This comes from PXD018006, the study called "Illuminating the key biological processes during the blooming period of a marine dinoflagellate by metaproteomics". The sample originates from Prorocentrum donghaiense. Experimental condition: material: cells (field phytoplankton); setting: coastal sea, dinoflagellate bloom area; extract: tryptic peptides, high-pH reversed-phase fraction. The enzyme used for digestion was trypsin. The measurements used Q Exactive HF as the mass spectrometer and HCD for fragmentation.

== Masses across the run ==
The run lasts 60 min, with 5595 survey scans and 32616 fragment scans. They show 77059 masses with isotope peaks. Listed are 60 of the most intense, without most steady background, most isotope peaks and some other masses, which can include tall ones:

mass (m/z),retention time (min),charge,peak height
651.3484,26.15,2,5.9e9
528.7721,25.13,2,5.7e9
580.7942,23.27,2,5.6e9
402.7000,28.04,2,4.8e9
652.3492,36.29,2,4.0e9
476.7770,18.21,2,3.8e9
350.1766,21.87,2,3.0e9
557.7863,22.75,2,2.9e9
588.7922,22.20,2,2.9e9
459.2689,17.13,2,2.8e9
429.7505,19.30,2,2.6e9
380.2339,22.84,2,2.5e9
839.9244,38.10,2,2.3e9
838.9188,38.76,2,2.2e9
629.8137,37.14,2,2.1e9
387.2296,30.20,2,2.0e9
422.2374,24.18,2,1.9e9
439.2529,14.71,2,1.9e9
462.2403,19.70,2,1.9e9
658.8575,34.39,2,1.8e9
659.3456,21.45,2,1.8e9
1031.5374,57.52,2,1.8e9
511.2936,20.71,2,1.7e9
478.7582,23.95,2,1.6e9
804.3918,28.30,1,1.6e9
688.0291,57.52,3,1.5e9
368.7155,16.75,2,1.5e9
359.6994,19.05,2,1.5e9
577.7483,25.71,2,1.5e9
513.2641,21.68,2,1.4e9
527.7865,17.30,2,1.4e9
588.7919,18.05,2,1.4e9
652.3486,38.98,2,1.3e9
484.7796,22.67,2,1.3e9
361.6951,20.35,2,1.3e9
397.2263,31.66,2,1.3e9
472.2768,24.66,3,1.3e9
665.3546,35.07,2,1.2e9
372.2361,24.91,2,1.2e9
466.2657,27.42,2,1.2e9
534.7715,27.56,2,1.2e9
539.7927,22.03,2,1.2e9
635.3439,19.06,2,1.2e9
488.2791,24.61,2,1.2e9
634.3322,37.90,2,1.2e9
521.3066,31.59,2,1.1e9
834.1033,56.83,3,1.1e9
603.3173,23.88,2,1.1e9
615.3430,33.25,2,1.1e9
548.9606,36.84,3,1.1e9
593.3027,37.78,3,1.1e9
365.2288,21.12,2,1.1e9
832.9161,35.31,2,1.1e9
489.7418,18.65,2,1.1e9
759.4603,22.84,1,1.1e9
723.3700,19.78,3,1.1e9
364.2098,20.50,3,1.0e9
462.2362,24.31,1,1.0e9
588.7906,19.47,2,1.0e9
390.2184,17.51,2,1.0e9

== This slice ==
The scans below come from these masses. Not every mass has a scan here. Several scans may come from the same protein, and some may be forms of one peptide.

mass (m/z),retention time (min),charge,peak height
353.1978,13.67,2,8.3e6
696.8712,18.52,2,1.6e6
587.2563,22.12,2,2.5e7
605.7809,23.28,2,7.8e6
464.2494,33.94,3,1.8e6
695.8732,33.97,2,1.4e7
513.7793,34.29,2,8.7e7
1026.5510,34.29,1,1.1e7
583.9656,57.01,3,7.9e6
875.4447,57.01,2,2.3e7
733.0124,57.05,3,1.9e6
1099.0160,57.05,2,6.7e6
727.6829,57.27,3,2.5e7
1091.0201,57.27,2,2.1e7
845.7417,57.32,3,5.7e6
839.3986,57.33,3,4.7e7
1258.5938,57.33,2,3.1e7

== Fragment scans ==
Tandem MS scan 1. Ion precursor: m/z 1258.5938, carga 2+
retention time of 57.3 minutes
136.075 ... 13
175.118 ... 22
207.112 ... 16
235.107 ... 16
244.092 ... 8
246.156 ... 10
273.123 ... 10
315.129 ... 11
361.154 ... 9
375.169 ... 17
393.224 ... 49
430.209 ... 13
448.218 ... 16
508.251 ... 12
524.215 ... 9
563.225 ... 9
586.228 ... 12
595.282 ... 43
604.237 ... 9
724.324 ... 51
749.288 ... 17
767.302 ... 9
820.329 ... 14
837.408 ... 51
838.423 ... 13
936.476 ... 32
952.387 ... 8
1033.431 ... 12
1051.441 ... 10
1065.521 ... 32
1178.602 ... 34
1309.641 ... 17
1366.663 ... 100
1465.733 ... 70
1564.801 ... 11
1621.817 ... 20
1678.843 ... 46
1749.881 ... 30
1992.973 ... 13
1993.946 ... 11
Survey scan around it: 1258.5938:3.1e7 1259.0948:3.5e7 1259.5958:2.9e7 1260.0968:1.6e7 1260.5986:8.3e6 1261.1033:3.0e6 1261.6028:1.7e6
Assignments: {"y1 +R": 175.118, "y2 +A": 246.156, "y3 +F": 393.224, "y4 +D": 508.251, "y5 +S": 595.282, "y6 +E": 724.324, "y7 +I": 837.408, "y8 +V": 936.476, "y9 +E": 1065.521, "y10 +L": 1178.602, "y11 +M": 1309.641, "y12 +G": 1366.663, "y13 +V": 1465.733, "y14 +V": 1564.801, "y15 +G": 1621.817, "y16 +G": 1678.843, "y17 +A": 1749.881, "y20 +GGE": 1992.973, "b2 +AY": 235.107, "b5 +TGM": 524.215, "b8 +GGE": 767.302, "b11 +AGG": 952.387, "b12 +V": 1051.441, "b4-H2O": 375.169, "b6-H2O": 563.225, "b8-H2O": 749.288, "b9-H2O": 820.329, "b12-H2O": 1033.431, "a2": 207.112, "internal GGE": 244.092, "internal GGEA": 315.129, "Y immonium": 136.075}
Matches:
1. AYTGMGGEAGGVVGMLEVIESDFAR: 99%
Source protein: Uncharacterized protein (PCOR1329_LOCUS75424, A0ABN9XDU6, Prorocentrum cordatum)

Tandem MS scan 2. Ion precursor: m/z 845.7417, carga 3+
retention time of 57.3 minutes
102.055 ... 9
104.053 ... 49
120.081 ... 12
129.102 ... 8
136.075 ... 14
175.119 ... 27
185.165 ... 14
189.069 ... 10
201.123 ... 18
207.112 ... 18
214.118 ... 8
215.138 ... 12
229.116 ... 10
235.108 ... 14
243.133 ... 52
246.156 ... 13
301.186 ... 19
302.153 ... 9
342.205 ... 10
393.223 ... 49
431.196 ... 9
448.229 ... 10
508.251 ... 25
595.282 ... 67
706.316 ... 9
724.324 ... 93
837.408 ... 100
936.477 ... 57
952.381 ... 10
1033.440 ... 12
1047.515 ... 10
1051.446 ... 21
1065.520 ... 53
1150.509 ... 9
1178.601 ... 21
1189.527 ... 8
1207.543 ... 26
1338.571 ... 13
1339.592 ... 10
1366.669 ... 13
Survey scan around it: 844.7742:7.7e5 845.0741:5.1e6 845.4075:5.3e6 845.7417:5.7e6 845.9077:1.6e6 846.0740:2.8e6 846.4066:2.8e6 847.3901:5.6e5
Assignments: {"y1 +R": 175.119, "y2 +A": 246.156, "y3 +F": 393.223, "y4 +D": 508.251, "y5 +S": 595.282, "y6 +E": 724.324, "y7 +I": 837.408, "y8 +V": 936.477, "y9 +E": 1065.520, "y10 +L": 1178.601, "b2 +AY": 235.108, "b11": 952.381, "b12 +V": 1051.446, "b13 +V": 1150.509, "b14 +G": 1207.543, "y6-H2O": 706.316, "y9-H2O": 1047.515, "b12-H2O": 1033.440, "b14-H2O": 1189.527, "a2": 207.112, "internal GM": 189.069, "internal EV-CO": 201.123, "internal GGV": 214.118, "internal LE-CO": 215.138, "internal EV": 229.116, "internal LE": 243.133, "E immonium": 102.055, "M immonium": 104.053, "F immonium": 120.081, "Y immonium": 136.075}
Matches:
1. AYTGMGGEAGGVVGM[Oxidation]LEVIESDFAR as its M+3 isotope: 90%
Source protein: Uncharacterized protein (PCOR1329_LOCUS75424, A0ABN9XDU6, Prorocentrum cordatum)

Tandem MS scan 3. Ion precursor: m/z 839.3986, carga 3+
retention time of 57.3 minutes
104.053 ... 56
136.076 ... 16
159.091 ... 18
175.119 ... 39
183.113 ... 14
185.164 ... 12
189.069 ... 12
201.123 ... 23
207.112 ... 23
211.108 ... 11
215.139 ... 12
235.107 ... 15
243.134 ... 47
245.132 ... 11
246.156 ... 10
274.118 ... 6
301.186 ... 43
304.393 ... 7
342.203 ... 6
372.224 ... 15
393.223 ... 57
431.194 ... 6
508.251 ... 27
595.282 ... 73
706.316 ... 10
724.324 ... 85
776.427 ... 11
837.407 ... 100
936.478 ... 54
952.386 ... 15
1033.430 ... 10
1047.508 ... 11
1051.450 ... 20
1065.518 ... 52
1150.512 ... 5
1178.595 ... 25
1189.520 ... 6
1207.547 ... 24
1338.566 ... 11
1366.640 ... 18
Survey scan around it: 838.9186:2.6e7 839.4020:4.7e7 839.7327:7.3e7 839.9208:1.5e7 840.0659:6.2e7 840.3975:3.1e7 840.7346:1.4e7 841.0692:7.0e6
Same neutral mass as scan 1, in a different charge state and at about the same time. Recurring here: scan 1's y3, y4, y5, y6, y7, y8, y9 and y10.
Assignments: {"y1 +R": 175.119, "y2 +A": 246.156, "y3 +F": 393.223, "y4 +D": 508.251, "y5 +S": 595.282, "y6 +E": 724.324, "y7 +I": 837.407, "y8 +V": 936.478, "y9 +E": 1065.518, "y10 +L": 1178.595, "b2 +AY": 235.107, "b11": 952.386, "b12 +V": 1051.450, "b13 +V": 1150.512, "b14 +G": 1207.547, "b15 +M": 1338.566, "y6-H2O": 706.316, "y9-H2O": 1047.508, "b12-H2O": 1033.430, "b14-H2O": 1189.520, "a2": 207.112, "internal GM": 189.069, "internal LE-CO": 215.139, "internal LE": 243.134, "internal ML": 245.132, "internal LEV": 342.203, "internal GMLE": 431.194, "M immonium": 104.053, "Y immonium": 136.076}
Matches:
1. AYTGMGGEAGGVVGMLEVIESDFAR: 99%
Source protein: Uncharacterized protein (PCOR1329_LOCUS75424, A0ABN9XDU6, Prorocentrum cordatum)

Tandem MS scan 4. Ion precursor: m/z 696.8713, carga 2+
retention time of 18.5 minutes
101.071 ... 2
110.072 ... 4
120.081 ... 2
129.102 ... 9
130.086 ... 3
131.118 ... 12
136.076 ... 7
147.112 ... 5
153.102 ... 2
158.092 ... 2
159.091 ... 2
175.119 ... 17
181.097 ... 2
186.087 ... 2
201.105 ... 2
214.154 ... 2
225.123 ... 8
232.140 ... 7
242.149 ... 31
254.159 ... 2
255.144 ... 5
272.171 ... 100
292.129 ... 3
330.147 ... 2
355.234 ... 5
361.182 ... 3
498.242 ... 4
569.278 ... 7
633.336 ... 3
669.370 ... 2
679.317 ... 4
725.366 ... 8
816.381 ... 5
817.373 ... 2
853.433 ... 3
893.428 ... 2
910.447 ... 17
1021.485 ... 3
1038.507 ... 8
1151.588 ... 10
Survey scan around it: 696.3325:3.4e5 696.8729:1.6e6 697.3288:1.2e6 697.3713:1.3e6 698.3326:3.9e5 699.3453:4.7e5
Assignments: {"y1 +R": 175.119, "y3 +AD": 361.182, "y4 +H": 498.242, "y5 +A": 569.278, "y7 +GV": 725.366, "y8 +Q": 853.433, "y9 +G": 910.447, "y10 +Q": 1038.507, "y11 +L": 1151.588, "b2 +LQ": 242.149, "b3 +L": 355.234, "y1-NH3": 158.092, "y9-NH3": 893.428, "y10-NH3": 1021.485, "b2-NH3": 225.123, "a2": 214.154, "internal QG": 186.087, "Q immonium": 101.071, "H immonium": 110.072}
Matches:
1. LQLQGQGVAHADR: 99%
Source protein: Uncharacterized protein (PCOR1329_LOCUS2854, A0ABN9PKM6, Prorocentrum cordatum)

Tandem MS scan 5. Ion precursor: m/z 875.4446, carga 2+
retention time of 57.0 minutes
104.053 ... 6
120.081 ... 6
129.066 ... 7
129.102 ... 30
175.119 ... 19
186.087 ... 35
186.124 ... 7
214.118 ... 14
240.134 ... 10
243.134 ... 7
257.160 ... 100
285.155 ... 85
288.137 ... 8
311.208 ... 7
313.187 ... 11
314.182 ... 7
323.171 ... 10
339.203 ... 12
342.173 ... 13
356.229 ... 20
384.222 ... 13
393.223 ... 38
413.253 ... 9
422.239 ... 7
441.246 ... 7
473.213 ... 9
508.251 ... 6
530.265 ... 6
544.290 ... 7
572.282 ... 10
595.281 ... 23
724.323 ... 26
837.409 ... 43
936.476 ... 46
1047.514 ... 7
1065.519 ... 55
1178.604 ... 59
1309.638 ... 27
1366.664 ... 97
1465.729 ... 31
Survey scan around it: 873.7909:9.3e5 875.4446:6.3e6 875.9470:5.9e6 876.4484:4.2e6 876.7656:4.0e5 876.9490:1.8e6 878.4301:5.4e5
Against scan 1, the neutral mass is about 766.30 Da lighter. Recurring here: scan 1's y6, y7, y8, y9, y10, y11, y12 and y13. Shifted by that mass: that scan's b11 to 186.087 (b3 here).
Assignments: {"y1 +R": 175.119, "y3 +FA": 393.223, "y4 +D": 508.251, "y5 +S": 595.281, "y6 +E": 724.323, "y7 +I": 837.409, "y8 +V": 936.476, "y9 +E": 1065.519, "y10 +L": 1178.604, "y11 +M": 1309.638, "y12 +G": 1366.664, "y13 +V": 1465.729, "b2 +AG": 129.066, "b3 +G": 186.087, "b4 +V": 285.155, "b5 +V": 384.222, "b6 +G": 441.246, "b7 +M": 572.282, "y9-H2O": 1047.514, "a4": 257.160, "a5": 356.229, "a6": 413.253, "a7": 544.290, "internal GGV": 214.118, "internal LE": 243.134, "internal VGM": 288.137, "internal GGVV": 313.187, "M immonium": 104.053, "F immonium": 120.081}
Matches:
1. AGGVVGMLEVIESDFAR: 99%
Source protein: Uncharacterized protein (PCOR1329_LOCUS75424, A0ABN9XDU6, Prorocentrum cordatum)

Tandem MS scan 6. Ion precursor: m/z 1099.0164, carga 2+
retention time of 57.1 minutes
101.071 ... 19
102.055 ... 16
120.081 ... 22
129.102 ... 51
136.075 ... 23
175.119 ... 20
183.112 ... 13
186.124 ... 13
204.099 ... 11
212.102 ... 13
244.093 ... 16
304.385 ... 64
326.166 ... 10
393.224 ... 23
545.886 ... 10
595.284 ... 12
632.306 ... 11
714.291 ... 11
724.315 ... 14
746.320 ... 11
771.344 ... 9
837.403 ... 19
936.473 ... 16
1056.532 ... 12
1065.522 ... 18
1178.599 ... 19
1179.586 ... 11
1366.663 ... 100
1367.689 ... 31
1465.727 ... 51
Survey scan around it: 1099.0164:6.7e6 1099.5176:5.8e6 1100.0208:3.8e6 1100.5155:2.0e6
Compared with scan 1, this peptide measures about 319.15 Da lighter. The peaks in common include scan 1's y5, y6, y7, y8, y9, y10, y12 and y13.
Assignments: {"y1 +R": 175.119, "y3 +FA": 393.224, "y5 +SD": 595.284, "y6 +E": 724.315, "y7 +I": 837.403, "y8 +V": 936.473, "y9 +E": 1065.522, "y10 +L": 1178.599, "y12 +GM": 1366.663, "y13 +V": 1465.727, "b9-H2O": 714.291, "internal GGE": 244.093, "E immonium": 102.055, "F immonium": 120.081}
Matches:
1. GM[Oxidation]GGEAGGVVGMLEVIESDFAR: 90%
Source protein: Uncharacterized protein (PCOR1329_LOCUS75424, A0ABN9XDU6, Prorocentrum cordatum)

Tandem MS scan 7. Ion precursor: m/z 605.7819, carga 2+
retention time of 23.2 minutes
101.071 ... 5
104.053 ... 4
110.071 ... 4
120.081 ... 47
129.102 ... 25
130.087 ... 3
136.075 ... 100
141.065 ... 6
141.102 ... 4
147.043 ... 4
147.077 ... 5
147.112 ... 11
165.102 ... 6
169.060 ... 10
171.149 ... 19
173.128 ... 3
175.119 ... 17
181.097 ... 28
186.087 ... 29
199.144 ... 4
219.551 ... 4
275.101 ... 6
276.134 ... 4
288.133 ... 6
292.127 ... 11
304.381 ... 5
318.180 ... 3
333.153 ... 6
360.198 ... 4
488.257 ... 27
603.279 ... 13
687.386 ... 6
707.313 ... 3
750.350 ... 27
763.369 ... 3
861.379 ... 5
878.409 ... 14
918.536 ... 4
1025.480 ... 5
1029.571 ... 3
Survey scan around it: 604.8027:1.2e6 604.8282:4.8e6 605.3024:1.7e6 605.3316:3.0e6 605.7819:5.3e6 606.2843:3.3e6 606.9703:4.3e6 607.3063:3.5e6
Assignments: {"y1 +R": 175.119, "y3 +GQ": 360.198, "y4 +Q": 488.257, "y5 +D": 603.279, "y6 +F": 750.350, "y7 +Q": 878.409, "y8 +F": 1025.480, "b2 +AN": 186.087, "b3 +F": 333.153, "y7-NH3": 861.379, "b2-NH3": 169.060, "internal FQ": 276.134, "Q immonium": 101.071, "F immonium": 120.081}
Matches:
1. ANFQFDQGQR: 99%
Source protein: Uncharacterized protein (PCOR1329_LOCUS30748, A0ABN9SM18, Prorocentrum cordatum)

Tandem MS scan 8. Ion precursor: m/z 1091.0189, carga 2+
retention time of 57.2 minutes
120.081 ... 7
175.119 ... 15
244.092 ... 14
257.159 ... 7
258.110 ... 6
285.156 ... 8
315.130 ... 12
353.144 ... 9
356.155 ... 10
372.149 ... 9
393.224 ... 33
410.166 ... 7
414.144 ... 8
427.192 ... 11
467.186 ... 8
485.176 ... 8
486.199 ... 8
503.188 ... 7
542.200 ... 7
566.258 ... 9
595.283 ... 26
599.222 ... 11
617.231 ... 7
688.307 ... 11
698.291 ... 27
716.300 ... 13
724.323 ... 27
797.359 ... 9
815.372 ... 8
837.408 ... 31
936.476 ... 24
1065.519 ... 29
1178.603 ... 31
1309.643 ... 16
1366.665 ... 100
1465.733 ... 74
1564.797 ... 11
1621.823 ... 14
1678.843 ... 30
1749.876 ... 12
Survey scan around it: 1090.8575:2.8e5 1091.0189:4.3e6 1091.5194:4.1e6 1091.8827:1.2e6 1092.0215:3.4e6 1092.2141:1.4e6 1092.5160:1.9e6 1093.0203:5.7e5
Relative to scan 6, the neutral mass is about 15.99 Da lighter. Shared peaks include scan 6's y5, y6, y7, y8, y9, y10, y12 and y13.
Assignments: {"y1 +R": 175.119, "y3 +FA": 393.224, "y5 +SD": 595.283, "y6 +E": 724.323, "y7 +I": 837.408, "y8 +V": 936.476, "y9 +E": 1065.519, "y10 +L": 1178.603, "y11 +M": 1309.643, "y12 +G": 1366.665, "y13 +V": 1465.733, "y14 +V": 1564.797, "y15 +G": 1621.823, "y16 +G": 1678.843, "y17 +A": 1749.876, "b6": 503.188, "b8 +GG": 617.231, "b9 +V": 716.300, "b10 +V": 815.372, "b5-H2O": 414.144, "b6-H2O": 485.176, "b7-H2O": 542.200, "b8-H2O": 599.222, "b9-H2O": 698.291, "b10-H2O": 797.359, "a9": 688.307, "internal GGE": 244.092, "internal GEA": 258.110, "internal AGGV": 285.156, "internal GGEA": 315.130, "F immonium": 120.081}
Matches:
1. GMGGEAGGVVGMLEVIESDFAR: 99%
Source protein: Uncharacterized protein (PCOR1329_LOCUS75424, A0ABN9XDU6, Prorocentrum cordatum)

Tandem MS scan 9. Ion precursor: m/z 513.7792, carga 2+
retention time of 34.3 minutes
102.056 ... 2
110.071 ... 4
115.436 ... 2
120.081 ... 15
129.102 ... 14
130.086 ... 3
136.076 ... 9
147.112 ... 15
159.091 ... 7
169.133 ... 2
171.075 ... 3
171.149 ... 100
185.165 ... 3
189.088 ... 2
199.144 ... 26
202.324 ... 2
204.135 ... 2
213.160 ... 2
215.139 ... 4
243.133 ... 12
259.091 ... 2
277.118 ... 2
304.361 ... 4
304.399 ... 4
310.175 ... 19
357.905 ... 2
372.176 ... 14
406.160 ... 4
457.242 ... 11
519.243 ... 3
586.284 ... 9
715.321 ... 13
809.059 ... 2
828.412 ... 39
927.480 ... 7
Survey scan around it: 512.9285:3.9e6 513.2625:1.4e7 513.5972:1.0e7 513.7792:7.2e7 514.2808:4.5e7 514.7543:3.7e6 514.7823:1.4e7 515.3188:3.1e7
Assignments: {"y1 +K": 147.112, "y2 +Y": 310.175, "y3 +F": 457.242, "y4 +E": 586.284, "y5 +E": 715.321, "y6 +L": 828.412, "y7 +V": 927.480, "b2 +VV": 199.144, "y1-H2O": 129.102, "y1-NH3": 130.086, "a2": 171.149, "internal VL-CO": 185.165, "internal VL": 213.160, "internal LE-CO": 215.139, "internal LE": 243.133, "internal EE": 259.091, "internal EF": 277.118, "internal LEE": 372.176, "internal EEF": 406.160, "internal LEEF": 519.243, "E immonium": 102.056, "F immonium": 120.081, "Y immonium": 136.076}
Matches:
1. VVLEEFYK: 99%
Source protein: Uncharacterized protein (PCOR1329_LOCUS59894, A0ABN9VPF6, Prorocentrum cordatum)

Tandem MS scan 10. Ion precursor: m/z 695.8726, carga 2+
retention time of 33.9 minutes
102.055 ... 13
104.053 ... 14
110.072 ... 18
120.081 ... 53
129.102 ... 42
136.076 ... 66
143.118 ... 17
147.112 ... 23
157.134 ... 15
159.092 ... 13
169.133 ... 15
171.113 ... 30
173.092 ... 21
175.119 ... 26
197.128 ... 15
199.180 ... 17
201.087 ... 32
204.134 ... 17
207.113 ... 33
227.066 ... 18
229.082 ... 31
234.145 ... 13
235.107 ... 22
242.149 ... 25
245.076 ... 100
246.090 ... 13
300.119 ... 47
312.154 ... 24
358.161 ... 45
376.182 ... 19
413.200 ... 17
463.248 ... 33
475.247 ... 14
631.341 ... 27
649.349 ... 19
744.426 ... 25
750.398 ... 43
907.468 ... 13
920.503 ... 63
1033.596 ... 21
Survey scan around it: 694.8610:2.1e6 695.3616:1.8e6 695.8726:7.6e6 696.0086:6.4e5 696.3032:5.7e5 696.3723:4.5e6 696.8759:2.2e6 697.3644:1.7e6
Assignments: {"y1 +K": 147.112, "y2 +S": 234.145, "y4 +TQ": 463.248, "y6 +SV": 649.349, "y7 +T": 750.398, "y9 +GI": 920.503, "y10 +I": 1033.596, "b2 +ED": 245.076, "b3 +I": 358.161, "y1-H2O": 129.102, "b2-H2O": 227.066, "a1": 102.055}
Matches:
1. EDIIGITSVTQSK: 99%
Source protein: Uncharacterized protein (PCOR1329_LOCUS30748, A0ABN9SM18, Prorocentrum cordatum)

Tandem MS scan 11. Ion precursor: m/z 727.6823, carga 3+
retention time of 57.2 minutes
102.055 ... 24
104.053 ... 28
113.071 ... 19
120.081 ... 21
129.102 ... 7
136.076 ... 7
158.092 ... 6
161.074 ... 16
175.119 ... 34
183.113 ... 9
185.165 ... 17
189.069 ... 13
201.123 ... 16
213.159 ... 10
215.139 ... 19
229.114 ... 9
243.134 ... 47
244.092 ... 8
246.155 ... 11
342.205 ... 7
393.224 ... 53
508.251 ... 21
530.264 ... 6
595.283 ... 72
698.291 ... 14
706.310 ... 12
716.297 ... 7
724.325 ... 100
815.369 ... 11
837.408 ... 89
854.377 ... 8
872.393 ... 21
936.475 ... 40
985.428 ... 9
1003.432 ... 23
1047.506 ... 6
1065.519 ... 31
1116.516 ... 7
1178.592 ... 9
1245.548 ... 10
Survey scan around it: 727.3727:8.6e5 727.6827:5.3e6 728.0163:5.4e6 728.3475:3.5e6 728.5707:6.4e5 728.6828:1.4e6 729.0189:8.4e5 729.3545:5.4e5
Same neutral mass as scan 8, at another charge and at about the same time. Recurring here: that scan's b10, y1, y3, y5, y6, y7, y8 and y9.
Assignments: {"y1 +R": 175.119, "y2 +A": 246.155, "y3 +F": 393.224, "y4 +D": 508.251, "y5 +S": 595.283, "y6 +E": 724.325, "y7 +I": 837.408, "y8 +V": 936.475, "y9 +E": 1065.519, "b2 +GM": 189.069, "b9": 716.297, "b10 +V": 815.369, "b11 +G": 872.393, "b12 +M": 1003.432, "b13 +L": 1116.516, "b14 +E": 1245.548, "y1-NH3": 158.092, "y6-H2O": 706.310, "y9-H2O": 1047.506, "b9-H2O": 698.291, "b11-H2O": 854.377, "b12-H2O": 985.428, "a2": 161.074, "internal VI-CO": 185.165, "internal VI": 213.159, "internal LE-CO": 215.139, "internal LE": 243.134, "internal GGE": 244.092, "E immonium": 102.055, "M immonium": 104.053, "F immonium": 120.081}
Matches:
1. GMGGEAGGVVGMLEVIESDFAR: 99%
Source protein: Uncharacterized protein (PCOR1329_LOCUS75424, A0ABN9XDU6, Prorocentrum cordatum)

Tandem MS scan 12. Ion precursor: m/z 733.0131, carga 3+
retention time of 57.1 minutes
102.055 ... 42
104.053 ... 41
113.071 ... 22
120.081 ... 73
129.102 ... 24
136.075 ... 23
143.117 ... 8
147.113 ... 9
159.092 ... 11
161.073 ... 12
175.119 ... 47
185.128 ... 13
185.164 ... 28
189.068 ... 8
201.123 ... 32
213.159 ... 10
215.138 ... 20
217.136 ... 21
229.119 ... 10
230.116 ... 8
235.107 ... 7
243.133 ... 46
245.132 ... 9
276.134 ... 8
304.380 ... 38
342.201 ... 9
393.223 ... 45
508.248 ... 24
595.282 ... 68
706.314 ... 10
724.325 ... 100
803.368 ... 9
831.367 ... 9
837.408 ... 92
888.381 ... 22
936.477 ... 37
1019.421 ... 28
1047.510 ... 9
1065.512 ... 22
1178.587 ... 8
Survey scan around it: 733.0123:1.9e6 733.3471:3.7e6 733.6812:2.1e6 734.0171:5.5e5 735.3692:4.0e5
Same neutral mass as scan 6, in a different charge state and at about the same time. Recurring here: scan 6's y1, y3, y5, y6, y7, y8, y9 and y10.
Assignments: {"y1 +R": 175.119, "y3 +FA": 393.223, "y4 +D": 508.248, "y5 +S": 595.282, "y6 +E": 724.325, "y7 +I": 837.408, "y8 +V": 936.477, "y9 +E": 1065.512, "y10 +L": 1178.587, "b10": 831.367, "b11 +G": 888.381, "b12 +M": 1019.421, "y6-H2O": 706.314, "y9-H2O": 1047.510, "a10": 803.368, "internal GM-CO": 161.073, "internal VI-CO": 185.164, "internal GM": 189.068, "internal EV-CO": 201.123, "internal VI": 213.159, "internal LE-CO": 215.138, "internal ML-CO": 217.136, "internal EV": 229.119, "internal LE": 243.133, "internal ML": 245.132, "internal LEV": 342.201, "E immonium": 102.055, "M immonium": 104.053, "F immonium": 120.081}
Matches:
1. GM[Oxidation]GGEAGGVVGMLEVIESDFAR: 85%
2. GMGGEAGGVVGM[Oxidation]LEVIESDFAR: 10%
Localization is not certain.
Source protein: Uncharacterized protein (PCOR1329_LOCUS75424, A0ABN9XDU6, Prorocentrum cordatum)

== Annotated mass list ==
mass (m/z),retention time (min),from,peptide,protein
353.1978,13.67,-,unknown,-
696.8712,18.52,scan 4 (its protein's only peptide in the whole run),LQLQGQGVAHADR,Uncharacterized protein (A0ABN9PKM6) (rests on one peptide)
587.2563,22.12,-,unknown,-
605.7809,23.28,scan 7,ANFQFDQGQR,Uncharacterized protein (A0ABN9SM18)
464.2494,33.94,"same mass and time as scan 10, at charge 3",EDIIGITSVTQSK,Uncharacterized protein (A0ABN9SM18)
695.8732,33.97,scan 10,EDIIGITSVTQSK,Uncharacterized protein (A0ABN9SM18)
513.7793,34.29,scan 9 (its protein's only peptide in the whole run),VVLEEFYK,Uncharacterized protein (A0ABN9VPF6) (rests on one peptide)
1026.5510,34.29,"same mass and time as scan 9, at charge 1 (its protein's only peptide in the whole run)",VVLEEFYK,Uncharacterized protein (A0ABN9VPF6) (rests on one peptide)
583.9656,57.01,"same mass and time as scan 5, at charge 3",AGGVVGMLEVIESDFAR,Uncharacterized protein (A0ABN9XDU6)
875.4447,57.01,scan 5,AGGVVGMLEVIESDFAR,Uncharacterized protein (A0ABN9XDU6)
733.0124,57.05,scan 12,GM[Oxidation]GGEAGGVVGMLEVIESDFAR (site uncertain),Uncharacterized protein (A0ABN9XDU6)
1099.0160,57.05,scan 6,GM[Oxidation]GGEAGGVVGMLEVIESDFAR,Uncharacterized protein (A0ABN9XDU6)
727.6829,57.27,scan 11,GMGGEAGGVVGMLEVIESDFAR,Uncharacterized protein (A0ABN9XDU6)
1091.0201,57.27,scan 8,GMGGEAGGVVGMLEVIESDFAR,Uncharacterized protein (A0ABN9XDU6)
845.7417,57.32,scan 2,AYTGMGGEAGGVVGM[Oxidation]LEVIESDFAR as its M+3 isotope,Uncharacterized protein (A0ABN9XDU6)
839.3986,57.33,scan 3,AYTGMGGEAGGVVGMLEVIESDFAR,Uncharacterized protein (A0ABN9XDU6)
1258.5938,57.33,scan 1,AYTGMGGEAGGVVGMLEVIESDFAR,Uncharacterized protein (A0ABN9XDU6)

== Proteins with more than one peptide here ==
- Scans 1, 2, 3, 5, 6, 8, 11 and 12: 3 peptides of Uncharacterized protein (PCOR1329_LOCUS75424, A0ABN9XDU6, Prorocentrum cordatum). These scans cover residues 543-567 of its 667 residues.
- Scans 7 and 10: 2 peptides of Uncharacterized protein (PCOR1329_LOCUS30748, A0ABN9SM18, Prorocentrum cordatum). These scans cover residues 32-41 and 61-73 of its 133 residues.